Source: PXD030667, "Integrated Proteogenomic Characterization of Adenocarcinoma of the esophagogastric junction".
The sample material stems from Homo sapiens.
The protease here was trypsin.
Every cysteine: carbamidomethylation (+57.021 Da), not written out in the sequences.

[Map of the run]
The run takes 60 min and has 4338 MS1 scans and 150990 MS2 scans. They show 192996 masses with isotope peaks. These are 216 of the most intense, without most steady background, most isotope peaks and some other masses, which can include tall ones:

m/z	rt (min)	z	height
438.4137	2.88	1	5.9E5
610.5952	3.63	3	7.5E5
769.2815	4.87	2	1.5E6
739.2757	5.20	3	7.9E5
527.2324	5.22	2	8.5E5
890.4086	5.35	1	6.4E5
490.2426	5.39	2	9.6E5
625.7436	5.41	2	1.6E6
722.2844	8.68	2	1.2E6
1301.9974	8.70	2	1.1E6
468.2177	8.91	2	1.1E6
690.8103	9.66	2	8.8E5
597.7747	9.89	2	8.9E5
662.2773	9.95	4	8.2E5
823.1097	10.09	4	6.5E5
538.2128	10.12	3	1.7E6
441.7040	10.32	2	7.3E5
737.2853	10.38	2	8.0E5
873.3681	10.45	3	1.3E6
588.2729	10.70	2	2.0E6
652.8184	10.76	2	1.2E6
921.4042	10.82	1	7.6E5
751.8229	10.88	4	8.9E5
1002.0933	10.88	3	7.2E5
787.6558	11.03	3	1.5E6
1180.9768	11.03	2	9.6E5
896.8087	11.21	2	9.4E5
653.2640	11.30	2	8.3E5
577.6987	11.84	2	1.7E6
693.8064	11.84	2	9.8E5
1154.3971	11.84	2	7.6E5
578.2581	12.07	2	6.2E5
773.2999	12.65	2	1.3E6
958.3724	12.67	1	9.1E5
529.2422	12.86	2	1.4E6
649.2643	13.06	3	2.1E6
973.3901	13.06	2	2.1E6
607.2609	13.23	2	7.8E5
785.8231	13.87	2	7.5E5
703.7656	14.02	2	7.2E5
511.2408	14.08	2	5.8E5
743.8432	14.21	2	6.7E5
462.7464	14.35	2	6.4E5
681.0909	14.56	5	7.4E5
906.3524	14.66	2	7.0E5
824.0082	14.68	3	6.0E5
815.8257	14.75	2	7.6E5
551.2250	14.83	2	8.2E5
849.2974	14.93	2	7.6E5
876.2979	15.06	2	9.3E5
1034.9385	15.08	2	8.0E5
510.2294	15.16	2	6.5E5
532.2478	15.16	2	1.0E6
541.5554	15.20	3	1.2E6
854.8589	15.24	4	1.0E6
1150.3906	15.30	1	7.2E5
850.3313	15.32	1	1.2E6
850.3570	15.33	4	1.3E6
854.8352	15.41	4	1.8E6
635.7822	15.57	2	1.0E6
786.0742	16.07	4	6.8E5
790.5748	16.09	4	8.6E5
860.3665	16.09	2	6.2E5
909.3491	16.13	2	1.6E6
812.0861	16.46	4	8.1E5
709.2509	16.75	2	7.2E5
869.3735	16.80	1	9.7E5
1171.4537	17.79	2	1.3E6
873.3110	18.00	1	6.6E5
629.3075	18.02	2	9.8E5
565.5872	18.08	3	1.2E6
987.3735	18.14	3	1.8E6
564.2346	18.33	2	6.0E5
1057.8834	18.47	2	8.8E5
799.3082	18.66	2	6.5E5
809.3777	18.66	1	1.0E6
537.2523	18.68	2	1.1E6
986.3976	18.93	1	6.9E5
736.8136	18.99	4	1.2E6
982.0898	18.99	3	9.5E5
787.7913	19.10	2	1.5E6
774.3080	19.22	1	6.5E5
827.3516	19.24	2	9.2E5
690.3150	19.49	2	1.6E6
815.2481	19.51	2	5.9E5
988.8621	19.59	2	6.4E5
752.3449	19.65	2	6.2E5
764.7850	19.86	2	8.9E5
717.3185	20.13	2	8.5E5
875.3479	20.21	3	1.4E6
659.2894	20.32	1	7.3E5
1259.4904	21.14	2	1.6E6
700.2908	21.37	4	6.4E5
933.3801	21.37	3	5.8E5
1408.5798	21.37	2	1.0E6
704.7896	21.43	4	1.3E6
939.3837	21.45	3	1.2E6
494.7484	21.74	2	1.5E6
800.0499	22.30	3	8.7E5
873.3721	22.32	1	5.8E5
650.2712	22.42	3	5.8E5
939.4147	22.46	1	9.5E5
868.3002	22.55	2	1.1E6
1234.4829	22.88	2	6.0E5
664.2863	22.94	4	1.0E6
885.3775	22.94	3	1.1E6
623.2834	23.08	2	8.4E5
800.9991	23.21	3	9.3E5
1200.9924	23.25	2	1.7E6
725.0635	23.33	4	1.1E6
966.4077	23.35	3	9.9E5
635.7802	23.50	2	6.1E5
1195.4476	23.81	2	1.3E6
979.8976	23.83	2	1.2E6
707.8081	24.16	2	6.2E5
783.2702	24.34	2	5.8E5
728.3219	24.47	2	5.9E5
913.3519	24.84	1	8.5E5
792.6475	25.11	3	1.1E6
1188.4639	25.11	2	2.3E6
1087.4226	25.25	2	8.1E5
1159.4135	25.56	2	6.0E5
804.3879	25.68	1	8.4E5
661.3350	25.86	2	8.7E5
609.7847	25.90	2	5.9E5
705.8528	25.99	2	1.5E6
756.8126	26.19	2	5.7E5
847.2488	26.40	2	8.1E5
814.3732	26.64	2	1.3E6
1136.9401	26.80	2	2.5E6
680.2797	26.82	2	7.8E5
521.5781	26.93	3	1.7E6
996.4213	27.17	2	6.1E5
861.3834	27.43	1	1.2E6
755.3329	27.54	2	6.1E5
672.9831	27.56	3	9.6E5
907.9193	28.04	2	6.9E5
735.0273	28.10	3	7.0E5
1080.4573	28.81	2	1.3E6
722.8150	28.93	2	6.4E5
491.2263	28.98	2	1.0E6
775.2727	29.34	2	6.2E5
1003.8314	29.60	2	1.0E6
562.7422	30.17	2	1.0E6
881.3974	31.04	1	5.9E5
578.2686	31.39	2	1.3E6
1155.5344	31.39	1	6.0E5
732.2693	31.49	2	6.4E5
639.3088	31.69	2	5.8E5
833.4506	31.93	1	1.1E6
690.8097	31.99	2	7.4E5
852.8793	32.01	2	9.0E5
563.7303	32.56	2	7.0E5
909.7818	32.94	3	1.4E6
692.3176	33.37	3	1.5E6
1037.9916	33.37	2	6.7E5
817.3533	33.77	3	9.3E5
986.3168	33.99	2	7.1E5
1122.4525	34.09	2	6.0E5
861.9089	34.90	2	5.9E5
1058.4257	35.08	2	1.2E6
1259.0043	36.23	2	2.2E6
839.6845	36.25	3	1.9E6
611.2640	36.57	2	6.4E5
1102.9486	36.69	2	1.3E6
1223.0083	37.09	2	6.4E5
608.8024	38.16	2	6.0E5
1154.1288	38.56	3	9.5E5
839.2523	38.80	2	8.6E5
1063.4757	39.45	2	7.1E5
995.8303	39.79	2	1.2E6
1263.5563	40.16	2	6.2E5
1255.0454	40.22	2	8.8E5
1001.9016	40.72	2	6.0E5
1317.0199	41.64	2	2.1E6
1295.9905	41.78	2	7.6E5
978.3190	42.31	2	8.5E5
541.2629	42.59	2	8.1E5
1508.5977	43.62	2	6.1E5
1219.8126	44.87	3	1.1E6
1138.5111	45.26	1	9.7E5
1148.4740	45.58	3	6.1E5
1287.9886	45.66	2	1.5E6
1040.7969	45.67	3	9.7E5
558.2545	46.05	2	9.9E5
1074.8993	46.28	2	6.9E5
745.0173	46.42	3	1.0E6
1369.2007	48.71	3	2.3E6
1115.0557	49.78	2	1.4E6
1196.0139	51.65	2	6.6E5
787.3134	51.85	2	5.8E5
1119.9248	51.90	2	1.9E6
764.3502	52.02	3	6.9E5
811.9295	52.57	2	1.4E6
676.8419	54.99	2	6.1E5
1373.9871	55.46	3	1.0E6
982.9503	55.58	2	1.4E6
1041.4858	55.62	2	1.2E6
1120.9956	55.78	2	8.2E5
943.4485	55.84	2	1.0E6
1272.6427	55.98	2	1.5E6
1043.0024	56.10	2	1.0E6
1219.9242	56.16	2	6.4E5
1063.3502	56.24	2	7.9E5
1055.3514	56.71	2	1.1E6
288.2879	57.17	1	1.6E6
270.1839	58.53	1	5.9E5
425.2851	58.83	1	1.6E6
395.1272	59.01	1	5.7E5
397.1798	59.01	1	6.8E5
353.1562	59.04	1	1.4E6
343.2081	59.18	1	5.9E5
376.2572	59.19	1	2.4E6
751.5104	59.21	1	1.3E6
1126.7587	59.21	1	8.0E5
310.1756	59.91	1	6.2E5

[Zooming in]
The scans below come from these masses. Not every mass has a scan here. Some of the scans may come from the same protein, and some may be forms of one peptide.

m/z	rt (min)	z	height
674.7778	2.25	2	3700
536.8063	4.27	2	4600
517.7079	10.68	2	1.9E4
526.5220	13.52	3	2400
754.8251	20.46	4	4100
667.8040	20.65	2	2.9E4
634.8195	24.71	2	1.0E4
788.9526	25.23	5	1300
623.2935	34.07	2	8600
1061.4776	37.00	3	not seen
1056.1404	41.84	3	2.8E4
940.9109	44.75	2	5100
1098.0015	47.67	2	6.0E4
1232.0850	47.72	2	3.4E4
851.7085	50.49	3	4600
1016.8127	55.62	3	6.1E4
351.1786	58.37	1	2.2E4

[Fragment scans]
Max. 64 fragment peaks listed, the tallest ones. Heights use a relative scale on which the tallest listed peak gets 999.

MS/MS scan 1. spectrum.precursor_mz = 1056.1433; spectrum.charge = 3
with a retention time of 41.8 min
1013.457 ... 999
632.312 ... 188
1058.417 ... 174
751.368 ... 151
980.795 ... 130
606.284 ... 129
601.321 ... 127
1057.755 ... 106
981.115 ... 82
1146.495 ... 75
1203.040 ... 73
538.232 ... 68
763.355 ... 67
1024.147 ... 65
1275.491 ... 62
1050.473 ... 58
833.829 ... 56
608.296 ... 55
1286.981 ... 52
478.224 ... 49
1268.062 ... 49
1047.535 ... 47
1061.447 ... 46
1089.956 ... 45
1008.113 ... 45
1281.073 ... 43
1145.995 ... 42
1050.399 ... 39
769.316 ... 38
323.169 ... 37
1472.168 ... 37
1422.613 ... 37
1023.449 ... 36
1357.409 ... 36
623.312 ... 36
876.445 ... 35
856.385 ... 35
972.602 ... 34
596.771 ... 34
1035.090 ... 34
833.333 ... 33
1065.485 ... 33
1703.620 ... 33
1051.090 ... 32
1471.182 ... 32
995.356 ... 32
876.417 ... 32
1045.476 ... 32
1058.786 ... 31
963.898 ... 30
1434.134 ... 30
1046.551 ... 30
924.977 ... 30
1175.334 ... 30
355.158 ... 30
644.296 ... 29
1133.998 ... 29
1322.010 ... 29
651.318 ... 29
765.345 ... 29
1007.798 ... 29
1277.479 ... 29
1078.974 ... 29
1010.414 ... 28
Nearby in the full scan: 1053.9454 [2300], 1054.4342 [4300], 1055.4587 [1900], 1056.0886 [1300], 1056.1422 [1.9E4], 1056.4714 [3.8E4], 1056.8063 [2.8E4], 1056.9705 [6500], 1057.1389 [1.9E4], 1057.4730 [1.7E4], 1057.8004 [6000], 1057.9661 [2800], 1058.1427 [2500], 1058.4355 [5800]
Top hit: GAPPPGEPGLS[Phospho]HSGSEQPEQTGLLMGGASGGAR [speculative, 30%]; GAPPPGEPGLSHSGS[Phospho]EQPEQTGLLMGGASGGAR [speculative, 30%]; GAPPPGEPGLSHS[Phospho]GSEQPEQTGLLMGGASGGAR [speculative, 30%]
The doubt is over which residue is modified.
Annotated peaks (first sequence): 1013.457 -> y31+++; 632.312 -> y8; 751.368 -> y16++; 606.284 -> b7; 1146.495 -> b23++ isotope; 763.355 -> y9; 1050.473 -> precursor-NH3+++; 833.829 -> b17++ isotope; 478.224 -> internal PPPGE; 1268.062 -> b25++; 1281.073 -> y26++; 1145.995 -> b23++; 769.316 -> b16++; 323.169 -> b4; 1422.613 -> y29++; 876.445 -> y10; 833.333 -> b17++; 1471.182 -> y30++; 1046.551 -> y12; 355.158 -> internal EQP; 1010.414 -> b20++

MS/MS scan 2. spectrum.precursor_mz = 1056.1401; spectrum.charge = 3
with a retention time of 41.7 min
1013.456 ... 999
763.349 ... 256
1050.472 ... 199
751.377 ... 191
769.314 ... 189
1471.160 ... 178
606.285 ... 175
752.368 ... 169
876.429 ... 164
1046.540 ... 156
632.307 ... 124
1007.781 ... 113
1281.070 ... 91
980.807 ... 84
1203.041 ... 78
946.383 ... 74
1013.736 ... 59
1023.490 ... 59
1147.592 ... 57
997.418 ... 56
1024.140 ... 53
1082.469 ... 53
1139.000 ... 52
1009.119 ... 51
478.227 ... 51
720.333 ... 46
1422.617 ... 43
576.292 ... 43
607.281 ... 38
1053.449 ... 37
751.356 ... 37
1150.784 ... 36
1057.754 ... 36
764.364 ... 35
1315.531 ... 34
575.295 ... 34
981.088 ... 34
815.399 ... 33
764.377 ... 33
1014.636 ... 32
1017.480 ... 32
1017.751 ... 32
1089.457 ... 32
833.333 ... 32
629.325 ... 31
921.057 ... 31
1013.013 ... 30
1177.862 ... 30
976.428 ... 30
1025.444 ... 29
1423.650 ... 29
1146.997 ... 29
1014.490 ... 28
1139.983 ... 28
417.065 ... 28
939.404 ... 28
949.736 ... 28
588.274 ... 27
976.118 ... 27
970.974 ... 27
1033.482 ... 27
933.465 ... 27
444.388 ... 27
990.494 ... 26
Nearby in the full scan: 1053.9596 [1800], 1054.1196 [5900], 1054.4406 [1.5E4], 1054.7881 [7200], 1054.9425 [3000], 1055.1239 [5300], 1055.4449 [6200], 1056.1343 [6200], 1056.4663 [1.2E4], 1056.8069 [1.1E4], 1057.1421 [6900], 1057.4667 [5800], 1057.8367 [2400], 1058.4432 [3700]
Top hit: GAPPPGEPGLS[Phospho]HSGSEQPEQTGLLMGGASGGAR [speculative, 35%]; GAPPPGEPGLSHS[Phospho]GSEQPEQTGLLMGGASGGAR [speculative, 30%]; GAPPPGEPGLSHSGS[Phospho]EQPEQTGLLMGGASGGAR [speculative, 25%]
The doubt is over which residue is modified.
Annotated peaks (first sequence): 1013.456 -> y31+++; 763.349 -> y9; 1050.472 -> precursor-NH3+++; 751.377 -> y16++; 769.314 -> b16++; 1471.160 -> y30++; 606.285 -> b7; 876.429 -> y10; 1046.540 -> y12; 632.307 -> y8; 1281.070 -> y26++; 946.383 -> b19++; 1023.490 -> precursor-H3PO4+++; 1147.592 -> y13; 1139.000 -> y23-NH3++; 478.227 -> internal PPPGE; 720.333 -> b16-H3PO4++; 1422.617 -> y29++; 575.295 -> y7; 815.399 -> y17++; 1089.457 -> b22++; 833.333 -> b17++; 629.325 -> y14-H2O++; 588.274 -> b7-H2O

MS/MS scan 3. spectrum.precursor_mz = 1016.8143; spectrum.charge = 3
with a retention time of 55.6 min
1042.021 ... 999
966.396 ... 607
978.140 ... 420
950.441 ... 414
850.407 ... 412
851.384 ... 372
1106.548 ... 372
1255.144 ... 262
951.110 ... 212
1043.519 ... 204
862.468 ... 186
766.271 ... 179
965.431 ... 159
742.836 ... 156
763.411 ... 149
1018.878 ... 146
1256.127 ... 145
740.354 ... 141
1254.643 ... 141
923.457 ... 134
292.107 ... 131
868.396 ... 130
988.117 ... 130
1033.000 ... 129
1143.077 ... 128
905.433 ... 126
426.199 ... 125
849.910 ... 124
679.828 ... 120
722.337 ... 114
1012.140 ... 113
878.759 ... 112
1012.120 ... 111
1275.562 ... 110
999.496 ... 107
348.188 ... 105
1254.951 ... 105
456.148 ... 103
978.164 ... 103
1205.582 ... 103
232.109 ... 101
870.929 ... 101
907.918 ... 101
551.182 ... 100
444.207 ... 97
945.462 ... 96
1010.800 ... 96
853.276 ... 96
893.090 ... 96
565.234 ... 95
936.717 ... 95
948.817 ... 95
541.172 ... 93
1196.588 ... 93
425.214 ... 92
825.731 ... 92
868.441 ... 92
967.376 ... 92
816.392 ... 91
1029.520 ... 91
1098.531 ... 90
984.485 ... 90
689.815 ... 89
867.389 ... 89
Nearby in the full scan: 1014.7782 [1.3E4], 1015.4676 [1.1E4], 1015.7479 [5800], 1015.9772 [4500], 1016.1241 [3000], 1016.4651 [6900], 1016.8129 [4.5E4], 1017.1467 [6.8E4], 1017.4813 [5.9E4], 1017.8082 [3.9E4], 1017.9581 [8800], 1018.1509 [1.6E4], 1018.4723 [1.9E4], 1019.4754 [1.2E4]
Top hit: S[Phospho]LSSSPQAQPPRPAELSDEEVAELFQR [tentative, 60%]; SLSSS[Phospho]PQAQPPRPAELSDEEVAELFQR [speculative, 15%]; SLSS[Phospho]SPQAQPPRPAELSDEEVAELFQR [speculative, 10%]; SLS[Phospho]SSPQAQPPRPAELSDEEVAELFQR [speculative, 5%]
The doubt is over which residue is modified.
Annotated peaks (first sequence): 1042.021 -> y18++; 966.396 -> b9; 862.468 -> y7; 742.836 -> b14++; 763.411 -> y6; 740.354 -> b8-H3PO4; 868.396 -> b9-H3PO4; 1033.000 -> y18-H2O++; 1205.582 -> y21++; 444.207 -> b5-H3PO4; 1010.800 -> precursor-H2O+++; 1196.588 -> y21-H2O++; 425.214 -> internal PQAQ; 984.485 -> y17-H2O++

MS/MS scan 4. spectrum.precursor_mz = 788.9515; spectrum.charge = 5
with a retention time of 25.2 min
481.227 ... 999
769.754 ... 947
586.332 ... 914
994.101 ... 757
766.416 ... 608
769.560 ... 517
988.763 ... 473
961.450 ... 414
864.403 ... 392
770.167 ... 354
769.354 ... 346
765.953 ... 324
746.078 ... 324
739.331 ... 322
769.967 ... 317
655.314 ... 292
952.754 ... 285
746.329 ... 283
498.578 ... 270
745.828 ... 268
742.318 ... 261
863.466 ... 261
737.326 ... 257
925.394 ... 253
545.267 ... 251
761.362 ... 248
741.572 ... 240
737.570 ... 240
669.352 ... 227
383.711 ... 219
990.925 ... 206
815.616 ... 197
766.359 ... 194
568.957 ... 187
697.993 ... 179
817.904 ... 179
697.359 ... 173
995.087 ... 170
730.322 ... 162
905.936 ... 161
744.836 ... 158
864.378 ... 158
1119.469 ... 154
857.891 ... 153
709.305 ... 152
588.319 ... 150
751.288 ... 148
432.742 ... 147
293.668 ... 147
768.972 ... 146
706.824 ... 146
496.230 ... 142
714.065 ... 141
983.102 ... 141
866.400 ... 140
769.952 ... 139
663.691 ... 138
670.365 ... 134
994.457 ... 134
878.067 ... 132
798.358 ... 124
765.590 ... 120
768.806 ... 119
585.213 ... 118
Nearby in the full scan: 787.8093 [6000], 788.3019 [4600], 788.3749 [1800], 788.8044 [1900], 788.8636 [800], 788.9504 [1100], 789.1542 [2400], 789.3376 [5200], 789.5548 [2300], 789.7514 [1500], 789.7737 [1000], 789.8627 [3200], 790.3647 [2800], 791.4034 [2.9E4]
Top hit: NRPGLSYHYAHSHLAEEEGEDKEDSQPPT[Phospho]PVSQR [tentative, 60%]
Annotated peaks: 481.227 -> y8++; 769.754 -> precursor-H3PO4^5 2nd isotope; 586.332 -> y5; 994.101 -> b26+++; 766.416 -> y7-H3PO4; 769.560 -> precursor-H3PO4^5 isotope; 961.450 -> y8; 864.403 -> y7; 769.354 -> precursor-H3PO4^5; 863.466 -> y8-H3PO4; 925.394 -> y16++; 545.267 -> y9++; 383.711 -> y7-H3PO4++; 568.957 -> b15+++; 697.993 -> b18+++; 293.668 -> y5++; 769.952 -> precursor-H3PO4^5 3rd isotope; 798.358 -> b21+++

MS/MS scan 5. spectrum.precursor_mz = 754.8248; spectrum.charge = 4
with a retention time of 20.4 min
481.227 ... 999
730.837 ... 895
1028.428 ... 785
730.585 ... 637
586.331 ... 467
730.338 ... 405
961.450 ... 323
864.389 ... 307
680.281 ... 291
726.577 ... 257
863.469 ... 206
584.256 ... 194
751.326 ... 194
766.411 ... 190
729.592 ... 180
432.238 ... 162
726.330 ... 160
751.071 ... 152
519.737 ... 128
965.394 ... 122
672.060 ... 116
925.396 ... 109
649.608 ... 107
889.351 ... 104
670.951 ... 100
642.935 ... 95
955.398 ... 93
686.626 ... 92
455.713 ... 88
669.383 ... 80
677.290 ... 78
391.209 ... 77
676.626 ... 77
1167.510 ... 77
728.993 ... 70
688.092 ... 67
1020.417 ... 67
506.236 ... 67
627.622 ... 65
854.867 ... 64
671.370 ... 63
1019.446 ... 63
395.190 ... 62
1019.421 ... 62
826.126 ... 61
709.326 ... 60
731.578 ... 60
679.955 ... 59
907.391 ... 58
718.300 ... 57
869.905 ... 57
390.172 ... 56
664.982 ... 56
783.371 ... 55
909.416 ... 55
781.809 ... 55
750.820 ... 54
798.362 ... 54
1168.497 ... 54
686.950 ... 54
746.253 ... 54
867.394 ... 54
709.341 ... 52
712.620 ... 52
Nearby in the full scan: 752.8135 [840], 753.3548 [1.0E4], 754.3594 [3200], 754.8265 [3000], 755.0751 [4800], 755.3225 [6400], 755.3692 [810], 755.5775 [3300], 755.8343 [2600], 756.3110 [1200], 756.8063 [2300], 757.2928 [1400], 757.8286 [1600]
Top hit: YAHSHLAEEEGEDKEDSQPPT[Phospho]PVSQR [good, 90%]
Annotated peaks: 481.227 -> y8++; 730.837 -> precursor-H3PO4++++ 2nd isotope; 1028.428 -> b18++; 730.585 -> precursor-H3PO4++++ isotope; 586.331 -> y5; 730.338 -> precursor-H3PO4++++; 961.450 -> y8; 864.389 -> y7; 863.469 -> y8-H3PO4; 584.256 -> b10++; 766.411 -> y7-H3PO4; 432.238 -> y8-H3PO4++; 519.737 -> b9++; 925.396 -> y16++; 955.398 -> b17-H2O++; 677.290 -> b12++; 1167.510 -> b10; 854.867 -> b15-NH3++; 1019.421 -> b18-H2O++; 718.300 -> b19+++; 783.371 -> y14-H3PO4++; 909.416 -> b8; 709.341 -> b6

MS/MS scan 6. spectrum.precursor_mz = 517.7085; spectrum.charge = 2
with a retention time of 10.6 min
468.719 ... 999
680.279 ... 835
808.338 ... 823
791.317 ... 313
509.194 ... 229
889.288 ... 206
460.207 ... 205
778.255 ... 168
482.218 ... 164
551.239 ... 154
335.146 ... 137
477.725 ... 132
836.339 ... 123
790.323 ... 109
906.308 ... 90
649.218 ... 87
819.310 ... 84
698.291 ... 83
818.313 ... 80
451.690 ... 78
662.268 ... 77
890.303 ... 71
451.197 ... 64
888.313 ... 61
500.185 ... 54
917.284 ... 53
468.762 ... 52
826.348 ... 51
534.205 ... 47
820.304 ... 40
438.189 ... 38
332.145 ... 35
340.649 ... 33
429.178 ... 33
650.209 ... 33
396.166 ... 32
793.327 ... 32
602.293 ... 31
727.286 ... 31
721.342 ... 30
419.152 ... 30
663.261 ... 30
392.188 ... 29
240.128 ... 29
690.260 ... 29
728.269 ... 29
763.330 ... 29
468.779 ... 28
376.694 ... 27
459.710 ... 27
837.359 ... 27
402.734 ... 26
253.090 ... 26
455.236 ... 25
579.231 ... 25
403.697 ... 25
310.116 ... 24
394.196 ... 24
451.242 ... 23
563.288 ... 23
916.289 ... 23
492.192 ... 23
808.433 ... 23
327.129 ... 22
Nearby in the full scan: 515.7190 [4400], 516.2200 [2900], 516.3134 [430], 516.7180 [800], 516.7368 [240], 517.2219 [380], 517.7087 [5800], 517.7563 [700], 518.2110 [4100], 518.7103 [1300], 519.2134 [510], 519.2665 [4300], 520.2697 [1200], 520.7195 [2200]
Top hit: KQES[Phospho]FCR [firm, 99%]
Annotated peaks: 468.719 -> precursor-H3PO4++; 680.279 -> y5-H3PO4; 808.338 -> y6-H3PO4; 509.194 -> precursor-NH3++; 889.288 -> y6-NH3; 778.255 -> y5; 482.218 -> y3; 551.239 -> y4-H3PO4; 335.146 -> y2; 906.308 -> y6; 649.218 -> y4; 888.313 -> y6-H2O; 340.649 -> y5-H3PO4++; 602.293 -> b5-H3PO4

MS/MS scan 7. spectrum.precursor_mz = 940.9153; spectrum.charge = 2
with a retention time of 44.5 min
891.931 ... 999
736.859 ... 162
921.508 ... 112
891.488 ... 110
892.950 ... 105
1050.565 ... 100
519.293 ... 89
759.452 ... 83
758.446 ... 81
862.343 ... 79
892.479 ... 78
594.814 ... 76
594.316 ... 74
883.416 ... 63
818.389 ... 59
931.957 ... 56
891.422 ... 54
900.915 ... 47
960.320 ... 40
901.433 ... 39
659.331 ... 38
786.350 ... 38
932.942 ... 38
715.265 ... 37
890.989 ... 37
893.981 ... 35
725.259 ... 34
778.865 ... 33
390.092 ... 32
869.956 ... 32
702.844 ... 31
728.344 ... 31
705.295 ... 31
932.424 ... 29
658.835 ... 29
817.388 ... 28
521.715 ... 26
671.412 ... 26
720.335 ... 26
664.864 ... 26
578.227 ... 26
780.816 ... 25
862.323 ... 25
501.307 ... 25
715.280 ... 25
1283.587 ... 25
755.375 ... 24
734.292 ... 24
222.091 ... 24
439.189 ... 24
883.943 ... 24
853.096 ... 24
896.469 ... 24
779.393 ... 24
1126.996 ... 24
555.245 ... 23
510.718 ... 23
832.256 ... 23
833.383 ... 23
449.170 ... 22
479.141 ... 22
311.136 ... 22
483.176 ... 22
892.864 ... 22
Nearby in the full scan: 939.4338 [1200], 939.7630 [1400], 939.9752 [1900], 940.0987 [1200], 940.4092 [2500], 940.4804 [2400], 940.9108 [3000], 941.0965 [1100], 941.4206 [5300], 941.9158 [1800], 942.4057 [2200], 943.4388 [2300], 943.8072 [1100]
Top hit: FYSS[Phospho]EHEYSGLNIVR [tentative, 55%]; FYS[Phospho]SEHEYSGLNIVR [tentative, 40%]
The doubt is over which residue is modified.
Annotated peaks (first sequence): 891.931 -> precursor-H3PO4++; 736.859 -> y13-H3PO4++; 921.508 -> y8; 1050.565 -> y9; 758.446 -> y7; 862.343 -> b7-H3PO4; 594.814 -> y10++ isotope; 594.316 -> y10++; 818.389 -> y14-H3PO4++; 960.320 -> b7; 659.331 -> y11++ isotope; 658.835 -> y11++; 671.412 -> y6; 501.307 -> y4; 311.136 -> b2

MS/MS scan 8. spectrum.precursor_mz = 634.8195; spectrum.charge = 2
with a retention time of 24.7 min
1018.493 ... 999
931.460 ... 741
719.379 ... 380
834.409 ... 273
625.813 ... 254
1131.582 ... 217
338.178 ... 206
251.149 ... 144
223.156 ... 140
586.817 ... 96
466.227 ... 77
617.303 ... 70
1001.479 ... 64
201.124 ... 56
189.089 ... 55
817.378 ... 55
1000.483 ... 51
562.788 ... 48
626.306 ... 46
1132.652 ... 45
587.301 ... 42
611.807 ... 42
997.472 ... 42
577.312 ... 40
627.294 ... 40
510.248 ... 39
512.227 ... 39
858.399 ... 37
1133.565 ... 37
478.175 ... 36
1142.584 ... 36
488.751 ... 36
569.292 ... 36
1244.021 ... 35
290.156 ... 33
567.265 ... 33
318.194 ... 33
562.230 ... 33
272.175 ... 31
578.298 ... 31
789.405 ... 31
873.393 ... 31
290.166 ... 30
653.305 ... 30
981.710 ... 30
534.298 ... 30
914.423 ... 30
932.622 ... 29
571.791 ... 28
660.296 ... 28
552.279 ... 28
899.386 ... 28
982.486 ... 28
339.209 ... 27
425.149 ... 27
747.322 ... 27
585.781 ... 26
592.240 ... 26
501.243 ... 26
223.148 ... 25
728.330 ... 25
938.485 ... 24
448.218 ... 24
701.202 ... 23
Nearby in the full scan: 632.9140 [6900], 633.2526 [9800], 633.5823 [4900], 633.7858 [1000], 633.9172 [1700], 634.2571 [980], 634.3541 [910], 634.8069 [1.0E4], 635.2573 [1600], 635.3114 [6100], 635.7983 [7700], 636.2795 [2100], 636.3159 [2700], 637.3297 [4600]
Top hit: HLSPDGQYVPR [firm, 99%]
Annotated peaks: 1018.493 -> y9; 931.460 -> y8; 719.379 -> y6; 834.409 -> y7; 625.813 -> precursor-H2O++; 1131.582 -> y10; 338.178 -> b3; 251.149 -> b2; 223.156 -> a2; 466.227 -> y8++; 1001.479 -> y9-NH3; 201.124 -> internal LS; 817.378 -> y7-NH3; 1000.483 -> y9-H2O; 626.306 -> precursor-NH3++; 997.472 -> b9; 272.175 -> y2; 534.298 -> y4; 914.423 -> y8-NH3; 660.296 -> internal PDGQYV; 501.243 -> y9-NH3++; 448.218 -> internal GQYV

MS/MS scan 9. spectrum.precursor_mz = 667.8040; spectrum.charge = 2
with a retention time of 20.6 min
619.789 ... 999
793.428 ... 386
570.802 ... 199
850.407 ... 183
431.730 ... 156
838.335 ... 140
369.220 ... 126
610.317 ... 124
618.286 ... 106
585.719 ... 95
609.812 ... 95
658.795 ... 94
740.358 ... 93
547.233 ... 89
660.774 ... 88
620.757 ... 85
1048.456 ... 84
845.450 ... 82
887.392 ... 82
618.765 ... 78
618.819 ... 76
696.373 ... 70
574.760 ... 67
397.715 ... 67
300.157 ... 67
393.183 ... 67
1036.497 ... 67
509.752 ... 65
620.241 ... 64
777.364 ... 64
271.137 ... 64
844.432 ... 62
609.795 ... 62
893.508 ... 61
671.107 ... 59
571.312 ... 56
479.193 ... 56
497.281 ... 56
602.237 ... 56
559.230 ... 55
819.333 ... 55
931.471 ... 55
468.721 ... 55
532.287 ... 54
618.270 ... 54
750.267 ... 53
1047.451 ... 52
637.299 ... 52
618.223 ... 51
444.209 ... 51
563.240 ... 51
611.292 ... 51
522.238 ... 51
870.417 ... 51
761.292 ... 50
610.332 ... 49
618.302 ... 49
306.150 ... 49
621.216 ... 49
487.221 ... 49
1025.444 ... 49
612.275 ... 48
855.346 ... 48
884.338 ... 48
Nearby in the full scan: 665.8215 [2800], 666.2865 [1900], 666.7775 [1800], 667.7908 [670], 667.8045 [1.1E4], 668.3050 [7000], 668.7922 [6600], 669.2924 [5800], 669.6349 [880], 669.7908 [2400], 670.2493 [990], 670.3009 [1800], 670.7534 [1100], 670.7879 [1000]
Top hit: SLSSS[Phospho]PQAQPPR [good, 95%]
Annotated peaks: 793.428 -> y7; 431.730 -> y8-H3PO4++; 838.335 -> b8; 369.220 -> y3; 658.795 -> precursor-H2O++; 740.358 -> b8-H3PO4; 618.819 -> precursor-H3PO4++; 696.373 -> y6; 1036.497 -> y10-H3PO4; 497.281 -> y4; 559.230 -> y10-NH3++; 750.267 -> b7-NH3; 1047.451 -> y9; 444.209 -> b5-H3PO4; 621.216 -> b6-H2O

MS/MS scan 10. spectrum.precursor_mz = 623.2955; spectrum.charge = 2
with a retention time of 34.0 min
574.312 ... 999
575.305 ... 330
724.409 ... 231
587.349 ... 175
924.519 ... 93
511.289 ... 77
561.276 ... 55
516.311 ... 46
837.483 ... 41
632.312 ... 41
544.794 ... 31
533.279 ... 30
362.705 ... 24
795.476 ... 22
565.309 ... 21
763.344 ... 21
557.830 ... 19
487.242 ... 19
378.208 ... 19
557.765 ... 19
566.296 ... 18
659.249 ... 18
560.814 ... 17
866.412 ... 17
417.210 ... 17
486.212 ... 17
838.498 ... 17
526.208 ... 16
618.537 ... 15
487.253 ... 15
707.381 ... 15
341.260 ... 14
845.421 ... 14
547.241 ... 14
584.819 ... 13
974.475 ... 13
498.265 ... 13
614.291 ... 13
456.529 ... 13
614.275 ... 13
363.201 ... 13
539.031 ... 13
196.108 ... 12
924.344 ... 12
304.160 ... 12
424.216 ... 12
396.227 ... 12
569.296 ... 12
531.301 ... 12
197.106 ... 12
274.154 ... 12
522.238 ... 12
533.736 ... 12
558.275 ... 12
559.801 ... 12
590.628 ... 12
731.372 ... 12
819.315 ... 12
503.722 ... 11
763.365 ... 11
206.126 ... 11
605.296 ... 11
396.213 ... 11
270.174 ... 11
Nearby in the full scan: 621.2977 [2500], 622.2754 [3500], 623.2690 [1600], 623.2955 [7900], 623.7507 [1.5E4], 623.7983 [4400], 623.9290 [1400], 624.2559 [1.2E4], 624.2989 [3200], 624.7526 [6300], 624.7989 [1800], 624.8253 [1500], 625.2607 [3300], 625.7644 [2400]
Top hit: GS[Phospho]PSLHAVLER [firm, 99%]
Annotated peaks: 574.312 -> precursor-H3PO4++; 724.409 -> y6; 587.349 -> y5; 924.519 -> y8; 511.289 -> y9++; 561.276 -> b6-H3PO4; 516.311 -> y4; 837.483 -> y7; 632.312 -> b7-H3PO4; 362.705 -> y6++; 659.249 -> b6; 487.253 -> b10-H3PO4++; 707.381 -> y6-NH3; 614.291 -> precursor-H2O++; 304.160 -> y2; 424.216 -> b5-H3PO4; 731.372 -> b8-H3PO4

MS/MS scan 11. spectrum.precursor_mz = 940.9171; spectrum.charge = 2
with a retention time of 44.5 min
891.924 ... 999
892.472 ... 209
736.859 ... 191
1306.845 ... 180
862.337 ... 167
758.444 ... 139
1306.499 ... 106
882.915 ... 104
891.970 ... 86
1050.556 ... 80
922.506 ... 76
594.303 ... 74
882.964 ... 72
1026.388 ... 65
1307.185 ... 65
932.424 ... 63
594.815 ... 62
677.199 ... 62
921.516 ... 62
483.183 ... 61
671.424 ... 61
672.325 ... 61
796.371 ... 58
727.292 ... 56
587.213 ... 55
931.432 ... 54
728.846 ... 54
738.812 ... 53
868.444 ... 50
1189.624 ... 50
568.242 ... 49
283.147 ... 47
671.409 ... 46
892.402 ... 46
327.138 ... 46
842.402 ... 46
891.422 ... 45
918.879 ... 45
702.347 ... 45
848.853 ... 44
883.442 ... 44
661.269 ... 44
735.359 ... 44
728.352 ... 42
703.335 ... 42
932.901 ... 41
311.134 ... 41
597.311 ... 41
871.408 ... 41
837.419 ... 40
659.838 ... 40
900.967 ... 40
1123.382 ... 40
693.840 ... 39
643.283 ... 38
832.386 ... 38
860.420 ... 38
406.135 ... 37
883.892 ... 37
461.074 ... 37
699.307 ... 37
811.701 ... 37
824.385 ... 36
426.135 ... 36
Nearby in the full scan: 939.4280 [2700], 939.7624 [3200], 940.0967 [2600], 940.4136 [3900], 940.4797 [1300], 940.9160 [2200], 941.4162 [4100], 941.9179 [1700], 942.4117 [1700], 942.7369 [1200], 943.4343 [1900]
Top hit: FYS[Phospho]SEHEYSGLNIVR [good, 85%]; FYSS[Phospho]EHEYSGLNIVR [speculative, 10%]
The doubt is over which residue is modified.
Annotated peaks (first sequence): 891.924 -> precursor-H3PO4++; 736.859 -> y13-H3PO4++; 862.337 -> b7-H3PO4; 758.444 -> y7; 1050.556 -> y9; 594.303 -> y10++; 921.516 -> y8; 483.183 -> internal SEHE; 671.424 -> y6; 283.147 -> a2; 702.347 -> y12++; 311.134 -> b2; 1123.382 -> b8; 693.840 -> y12-NH3++

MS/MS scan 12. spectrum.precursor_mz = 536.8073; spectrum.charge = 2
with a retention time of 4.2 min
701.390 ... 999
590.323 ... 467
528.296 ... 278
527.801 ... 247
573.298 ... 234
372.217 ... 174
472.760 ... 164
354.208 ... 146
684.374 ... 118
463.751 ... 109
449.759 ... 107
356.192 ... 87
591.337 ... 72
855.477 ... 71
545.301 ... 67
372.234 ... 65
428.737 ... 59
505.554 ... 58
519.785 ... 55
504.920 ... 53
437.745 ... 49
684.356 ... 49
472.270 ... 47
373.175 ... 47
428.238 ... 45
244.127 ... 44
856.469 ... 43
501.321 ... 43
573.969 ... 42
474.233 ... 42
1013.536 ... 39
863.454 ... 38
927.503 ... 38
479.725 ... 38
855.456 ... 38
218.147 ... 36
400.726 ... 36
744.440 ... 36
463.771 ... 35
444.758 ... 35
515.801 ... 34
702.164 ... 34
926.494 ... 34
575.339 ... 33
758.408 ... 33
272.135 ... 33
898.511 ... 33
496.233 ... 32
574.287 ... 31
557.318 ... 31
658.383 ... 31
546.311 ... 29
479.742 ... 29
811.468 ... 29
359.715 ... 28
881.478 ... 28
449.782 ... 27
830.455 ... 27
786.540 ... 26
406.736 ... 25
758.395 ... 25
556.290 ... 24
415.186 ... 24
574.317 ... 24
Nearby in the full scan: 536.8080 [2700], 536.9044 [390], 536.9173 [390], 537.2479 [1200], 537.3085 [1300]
Top hit: RDTTVKPGAK [firm, 98%]
Annotated peaks: 701.390 -> b6; 528.296 -> precursor-NH3++; 527.801 -> precursor-H2O++; 573.298 -> b5; 684.374 -> b6-NH3; 463.751 -> b9++; 449.759 -> y9-H2O++; 855.477 -> b8; 545.301 -> a5; 428.238 -> b8++; 474.233 -> b4; 927.503 -> b9 isotope; 218.147 -> y2; 926.494 -> b9; 272.135 -> b2; 898.511 -> y9-H2O

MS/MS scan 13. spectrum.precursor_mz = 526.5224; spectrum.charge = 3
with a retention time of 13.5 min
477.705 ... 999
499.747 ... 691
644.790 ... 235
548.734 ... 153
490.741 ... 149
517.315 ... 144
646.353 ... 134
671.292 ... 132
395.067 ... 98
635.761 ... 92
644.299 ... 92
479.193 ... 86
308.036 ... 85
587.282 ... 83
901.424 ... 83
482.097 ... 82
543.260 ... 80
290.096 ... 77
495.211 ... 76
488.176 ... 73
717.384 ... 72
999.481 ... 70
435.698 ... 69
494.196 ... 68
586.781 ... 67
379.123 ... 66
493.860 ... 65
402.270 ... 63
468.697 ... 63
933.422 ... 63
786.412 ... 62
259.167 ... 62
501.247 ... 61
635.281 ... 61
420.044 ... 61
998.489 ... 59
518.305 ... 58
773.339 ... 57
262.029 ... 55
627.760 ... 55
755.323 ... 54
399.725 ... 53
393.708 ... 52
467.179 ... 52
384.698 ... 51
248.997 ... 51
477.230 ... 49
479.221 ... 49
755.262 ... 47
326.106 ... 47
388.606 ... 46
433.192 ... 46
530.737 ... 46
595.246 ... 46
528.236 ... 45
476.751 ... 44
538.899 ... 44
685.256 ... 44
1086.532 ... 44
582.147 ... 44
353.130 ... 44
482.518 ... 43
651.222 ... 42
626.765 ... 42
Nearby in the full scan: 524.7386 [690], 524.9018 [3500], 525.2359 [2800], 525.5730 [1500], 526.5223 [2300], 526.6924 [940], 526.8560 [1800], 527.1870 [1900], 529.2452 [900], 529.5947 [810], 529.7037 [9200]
Top hit: no reliable match

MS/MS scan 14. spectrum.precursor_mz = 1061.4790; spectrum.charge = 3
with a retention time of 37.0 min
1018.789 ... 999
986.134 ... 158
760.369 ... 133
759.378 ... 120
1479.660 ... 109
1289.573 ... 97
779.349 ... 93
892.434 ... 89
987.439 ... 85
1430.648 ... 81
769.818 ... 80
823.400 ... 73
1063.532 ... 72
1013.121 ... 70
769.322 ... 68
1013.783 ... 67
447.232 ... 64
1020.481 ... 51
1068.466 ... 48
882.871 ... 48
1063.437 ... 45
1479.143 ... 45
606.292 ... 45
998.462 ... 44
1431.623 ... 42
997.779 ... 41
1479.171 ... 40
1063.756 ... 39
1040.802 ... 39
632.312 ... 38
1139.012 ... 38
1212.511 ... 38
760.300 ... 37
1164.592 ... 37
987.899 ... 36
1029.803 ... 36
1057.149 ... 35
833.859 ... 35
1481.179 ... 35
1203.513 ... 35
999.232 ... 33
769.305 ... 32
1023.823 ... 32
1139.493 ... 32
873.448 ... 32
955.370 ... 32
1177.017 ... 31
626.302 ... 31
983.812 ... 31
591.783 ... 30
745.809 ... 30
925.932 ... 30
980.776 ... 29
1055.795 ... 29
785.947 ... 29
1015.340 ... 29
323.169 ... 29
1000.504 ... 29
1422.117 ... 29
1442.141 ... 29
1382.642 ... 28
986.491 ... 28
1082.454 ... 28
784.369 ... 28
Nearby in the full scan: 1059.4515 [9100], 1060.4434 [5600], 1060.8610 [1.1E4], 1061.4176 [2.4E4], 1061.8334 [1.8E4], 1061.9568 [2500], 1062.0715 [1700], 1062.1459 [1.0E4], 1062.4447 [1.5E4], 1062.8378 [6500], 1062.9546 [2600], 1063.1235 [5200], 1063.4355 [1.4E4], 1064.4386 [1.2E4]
Top hit: GAPPPGEPGLSHS[Phospho]GSEQPEQTGLLM[Oxidation]GGASGGAR [speculative, 35%]; GAPPPGEPGLS[Phospho]HSGSEQPEQTGLLM[Oxidation]GGASGGAR [speculative, 30%]; GAPPPGEPGLSHSGS[Phospho]EQPEQTGLLM[Oxidation]GGASGGAR [speculative, 25%]
The doubt is over which residue is modified.
Annotated peaks (first sequence): 1018.789 -> y31+++; 760.369 -> b9; 759.378 -> y16++; 779.349 -> y9; 892.434 -> y10; 1430.648 -> y29++; 769.818 -> b16++ isotope; 823.400 -> y17++; 769.322 -> b16++; 447.232 -> y5; 606.292 -> b7; 1431.623 -> b30-H2O++; 1479.171 -> y30++; 632.312 -> y8; 1203.513 -> y24-NH3++; 873.448 -> b10; 1055.795 -> precursor-NH3+++; 323.169 -> b4; 1422.117 -> y29-NH3++; 784.369 -> b17-H3PO4++

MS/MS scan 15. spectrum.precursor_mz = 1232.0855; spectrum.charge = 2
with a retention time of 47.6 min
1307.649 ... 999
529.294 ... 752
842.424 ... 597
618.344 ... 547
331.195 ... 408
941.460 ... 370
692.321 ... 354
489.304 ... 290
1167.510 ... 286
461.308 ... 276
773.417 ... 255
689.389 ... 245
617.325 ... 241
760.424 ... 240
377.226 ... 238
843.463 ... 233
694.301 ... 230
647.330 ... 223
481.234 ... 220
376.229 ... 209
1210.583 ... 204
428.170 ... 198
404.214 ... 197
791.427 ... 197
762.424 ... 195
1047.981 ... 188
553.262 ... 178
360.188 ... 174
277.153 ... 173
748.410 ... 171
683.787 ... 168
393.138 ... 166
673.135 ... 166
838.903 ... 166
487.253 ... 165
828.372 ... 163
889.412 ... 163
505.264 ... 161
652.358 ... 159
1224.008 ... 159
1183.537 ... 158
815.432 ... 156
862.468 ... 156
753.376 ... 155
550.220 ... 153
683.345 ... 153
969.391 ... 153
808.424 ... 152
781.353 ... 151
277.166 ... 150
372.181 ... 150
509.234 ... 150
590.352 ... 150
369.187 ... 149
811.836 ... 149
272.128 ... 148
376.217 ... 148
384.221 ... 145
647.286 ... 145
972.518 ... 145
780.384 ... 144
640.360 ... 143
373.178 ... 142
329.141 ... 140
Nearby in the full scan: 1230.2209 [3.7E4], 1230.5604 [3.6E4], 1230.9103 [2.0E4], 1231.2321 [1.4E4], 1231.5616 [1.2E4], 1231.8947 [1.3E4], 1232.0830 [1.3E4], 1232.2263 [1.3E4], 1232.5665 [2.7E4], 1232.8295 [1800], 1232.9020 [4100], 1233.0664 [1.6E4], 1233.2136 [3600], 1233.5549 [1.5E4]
Top hit: no peptide assigned

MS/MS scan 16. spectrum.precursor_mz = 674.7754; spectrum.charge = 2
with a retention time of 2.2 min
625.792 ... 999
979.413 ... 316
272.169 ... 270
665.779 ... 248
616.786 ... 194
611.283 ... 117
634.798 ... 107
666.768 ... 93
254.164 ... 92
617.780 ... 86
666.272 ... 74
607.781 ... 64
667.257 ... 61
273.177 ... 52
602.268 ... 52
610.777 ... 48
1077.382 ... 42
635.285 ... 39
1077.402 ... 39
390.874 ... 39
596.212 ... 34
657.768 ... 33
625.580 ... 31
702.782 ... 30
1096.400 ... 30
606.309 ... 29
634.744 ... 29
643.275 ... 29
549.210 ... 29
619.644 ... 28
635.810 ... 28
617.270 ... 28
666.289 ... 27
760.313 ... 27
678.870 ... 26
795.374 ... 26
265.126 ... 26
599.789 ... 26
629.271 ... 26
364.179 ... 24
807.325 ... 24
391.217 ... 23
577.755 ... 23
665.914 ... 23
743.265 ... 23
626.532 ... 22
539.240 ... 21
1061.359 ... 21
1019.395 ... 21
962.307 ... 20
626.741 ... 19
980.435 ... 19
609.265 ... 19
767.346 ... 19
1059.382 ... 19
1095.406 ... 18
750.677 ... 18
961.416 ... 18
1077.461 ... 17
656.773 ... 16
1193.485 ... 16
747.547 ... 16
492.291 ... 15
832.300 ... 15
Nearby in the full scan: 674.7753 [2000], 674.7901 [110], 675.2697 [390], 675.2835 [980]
Top hit: RPHQSCGSS[Phospho]PR [fair, 80%]; RPHQSCGS[Phospho]SPR [speculative, 5%]
The doubt is over which residue is modified.
Annotated peaks (first sequence): 625.792 -> precursor-H3PO4++; 979.413 -> b9-H3PO4; 272.169 -> y2; 665.779 -> precursor-H2O++; 666.768 -> precursor-NH3++ isotope; 254.164 -> b2; 666.272 -> precursor-NH3++; 1077.402 -> b9; 606.309 -> b5; 391.217 -> b3; 743.265 -> y6; 1059.382 -> b9-H2O; 1095.406 -> y9

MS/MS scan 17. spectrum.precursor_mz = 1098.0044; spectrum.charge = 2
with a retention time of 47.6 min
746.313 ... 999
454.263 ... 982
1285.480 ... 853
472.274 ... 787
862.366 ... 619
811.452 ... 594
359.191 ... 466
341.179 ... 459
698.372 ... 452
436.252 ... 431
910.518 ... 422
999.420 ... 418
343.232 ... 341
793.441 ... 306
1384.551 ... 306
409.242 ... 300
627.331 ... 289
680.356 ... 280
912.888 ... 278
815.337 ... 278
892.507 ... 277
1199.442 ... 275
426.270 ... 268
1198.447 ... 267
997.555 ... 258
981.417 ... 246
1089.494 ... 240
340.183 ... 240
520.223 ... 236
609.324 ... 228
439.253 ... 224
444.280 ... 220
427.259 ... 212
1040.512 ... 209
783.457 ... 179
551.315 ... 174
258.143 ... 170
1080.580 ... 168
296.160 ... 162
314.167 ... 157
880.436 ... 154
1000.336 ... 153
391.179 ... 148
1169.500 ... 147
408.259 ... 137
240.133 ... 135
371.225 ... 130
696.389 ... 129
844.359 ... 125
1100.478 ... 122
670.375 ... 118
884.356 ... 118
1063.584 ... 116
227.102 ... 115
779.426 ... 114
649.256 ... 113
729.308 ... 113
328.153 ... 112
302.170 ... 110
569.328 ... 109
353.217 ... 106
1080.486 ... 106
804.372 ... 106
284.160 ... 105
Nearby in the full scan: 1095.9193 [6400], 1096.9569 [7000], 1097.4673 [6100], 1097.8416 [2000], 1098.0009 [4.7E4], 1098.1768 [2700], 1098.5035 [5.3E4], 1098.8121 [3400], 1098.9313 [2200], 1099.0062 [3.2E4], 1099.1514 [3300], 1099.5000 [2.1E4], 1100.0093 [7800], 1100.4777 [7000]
Top hit: LGSLTPEIVSTPSS[Phospho]PEEEDK [good, 85%]; LGSLTPEIVSTPS[Phospho]SPEEEDK [speculative, 10%]
The doubt is over which residue is modified.
Annotated peaks (first sequence): 746.313 -> y6; 454.263 -> b5-H2O; 1285.480 -> y11; 472.274 -> b5; 862.366 -> y15++; 811.452 -> b8; 359.191 -> internal GSLT; 698.372 -> b7; 910.518 -> b9; 999.420 -> y9-H3PO4; 343.232 -> a4; 793.441 -> b8-H2O; 1384.551 -> y12; 627.331 -> internal PEIVST; 680.356 -> b7-H2O; 912.888 -> y16++; 815.337 -> y7-H3PO4; 892.507 -> b9-H2O; 1199.442 -> y10 isotope; 1198.447 -> y10; 997.555 -> b10; 1089.494 -> precursor-NH3++; 340.183 -> internal PEI; 520.223 -> y4; 439.253 -> internal PEIV; 444.280 -> a5; 783.457 -> a8; 551.315 -> b6-H2O; 258.143 -> b3; 1080.580 -> b11-H2O; 1000.336 -> y8; 391.179 -> y3; 240.133 -> b3-H2O; 371.225 -> b4; 1100.478 -> y10-H3PO4; 670.375 -> a7; 227.102 -> internal PE; 649.256 -> y5; 302.170 -> internal SLT; 569.328 -> b6; 353.217 -> b4-H2O; 284.160 -> internal SLT-H2O

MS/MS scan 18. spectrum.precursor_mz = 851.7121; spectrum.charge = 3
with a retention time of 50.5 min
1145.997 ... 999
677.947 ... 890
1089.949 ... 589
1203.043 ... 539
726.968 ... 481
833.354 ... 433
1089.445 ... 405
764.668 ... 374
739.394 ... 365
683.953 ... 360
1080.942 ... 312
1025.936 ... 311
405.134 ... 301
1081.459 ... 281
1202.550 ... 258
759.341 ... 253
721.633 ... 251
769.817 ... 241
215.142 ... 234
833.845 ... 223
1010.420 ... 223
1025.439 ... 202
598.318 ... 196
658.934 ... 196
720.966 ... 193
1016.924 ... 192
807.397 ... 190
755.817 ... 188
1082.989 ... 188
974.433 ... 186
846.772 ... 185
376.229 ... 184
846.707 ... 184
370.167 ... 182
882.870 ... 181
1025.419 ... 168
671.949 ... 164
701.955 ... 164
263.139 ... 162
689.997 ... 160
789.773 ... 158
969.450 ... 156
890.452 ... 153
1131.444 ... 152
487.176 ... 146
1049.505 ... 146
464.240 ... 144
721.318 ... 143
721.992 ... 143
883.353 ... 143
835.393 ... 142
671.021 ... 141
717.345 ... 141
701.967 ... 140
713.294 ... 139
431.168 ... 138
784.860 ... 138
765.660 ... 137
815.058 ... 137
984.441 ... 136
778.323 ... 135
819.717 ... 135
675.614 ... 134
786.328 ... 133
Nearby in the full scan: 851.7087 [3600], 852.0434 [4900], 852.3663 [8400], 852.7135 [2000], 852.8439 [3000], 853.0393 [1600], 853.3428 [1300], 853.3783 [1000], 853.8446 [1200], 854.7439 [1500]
Top hit: none found

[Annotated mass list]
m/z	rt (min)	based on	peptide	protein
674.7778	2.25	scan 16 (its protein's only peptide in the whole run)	RPHQSCGSS[Phospho]PR (site uncertain)	NLRC5 (rests on one peptide)
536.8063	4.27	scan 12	RDTTVKPGAK	AGR2
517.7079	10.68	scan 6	KQES[Phospho]FCR	GRIPAP1
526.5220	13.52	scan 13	unassigned	-
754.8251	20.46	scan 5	YAHSHLAEEEGEDKEDSQPPT[Phospho]PVSQR	DPF2
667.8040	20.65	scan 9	SLSSS[Phospho]PQAQPPR	GRIPAP1
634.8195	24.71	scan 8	HLSPDGQYVPR	AGR2
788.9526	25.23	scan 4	NRPGLSYHYAHSHLAEEEGEDKEDSQPPT[Phospho]PVSQR (uncertain)	DPF2, if the peptide is right
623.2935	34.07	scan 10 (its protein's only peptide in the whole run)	GS[Phospho]PSLHAVLER	DAGLA (rests on one peptide)
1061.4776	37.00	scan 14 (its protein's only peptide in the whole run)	GAPPPGEPGLSHS[Phospho]GSEQPEQTGLLM[Oxidation]GGASGGAR (site uncertain)	BCAM (rests on one peptide)
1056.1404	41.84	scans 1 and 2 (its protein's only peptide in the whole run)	GAPPPGEPGLS[Phospho]HSGSEQPEQTGLLMGGASGGAR (site uncertain)	BCAM (rests on one peptide)
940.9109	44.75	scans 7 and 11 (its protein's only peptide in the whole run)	FYS[Phospho]SEHEYSGLNIVR (site uncertain)	UBXN2B (rests on one peptide)
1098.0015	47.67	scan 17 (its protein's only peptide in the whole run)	LGSLTPEIVSTPSS[Phospho]PEEEDK (site uncertain)	UBXN2B (rests on one peptide)
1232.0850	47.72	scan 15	unassigned	-
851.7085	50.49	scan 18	unassigned	-
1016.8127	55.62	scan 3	S[Phospho]LSSSPQAQPPRPAELSDEEVAELFQR (site uncertain)	GRIPAP1
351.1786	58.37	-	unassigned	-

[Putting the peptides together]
- Scans 3, 6 and 9: 3 peptides of GRIP1-associated protein 1 (GRIPAP1, Q4V328). These scans cover residues 238-244 and 688-714 of its 841 residues.
- Scans 7, 11 and 17: 2 peptides of UBX domain-containing protein 2B (UBXN2B, Q14CS0). These scans cover residues 64-78 and 222-241 of its 331 residues.
- Scans 8 and 12: 2 peptides of Anterior gradient protein 2 homolog (AGR2, O95994). These scans cover residues 21-30 and 117-127 of its 175 residues.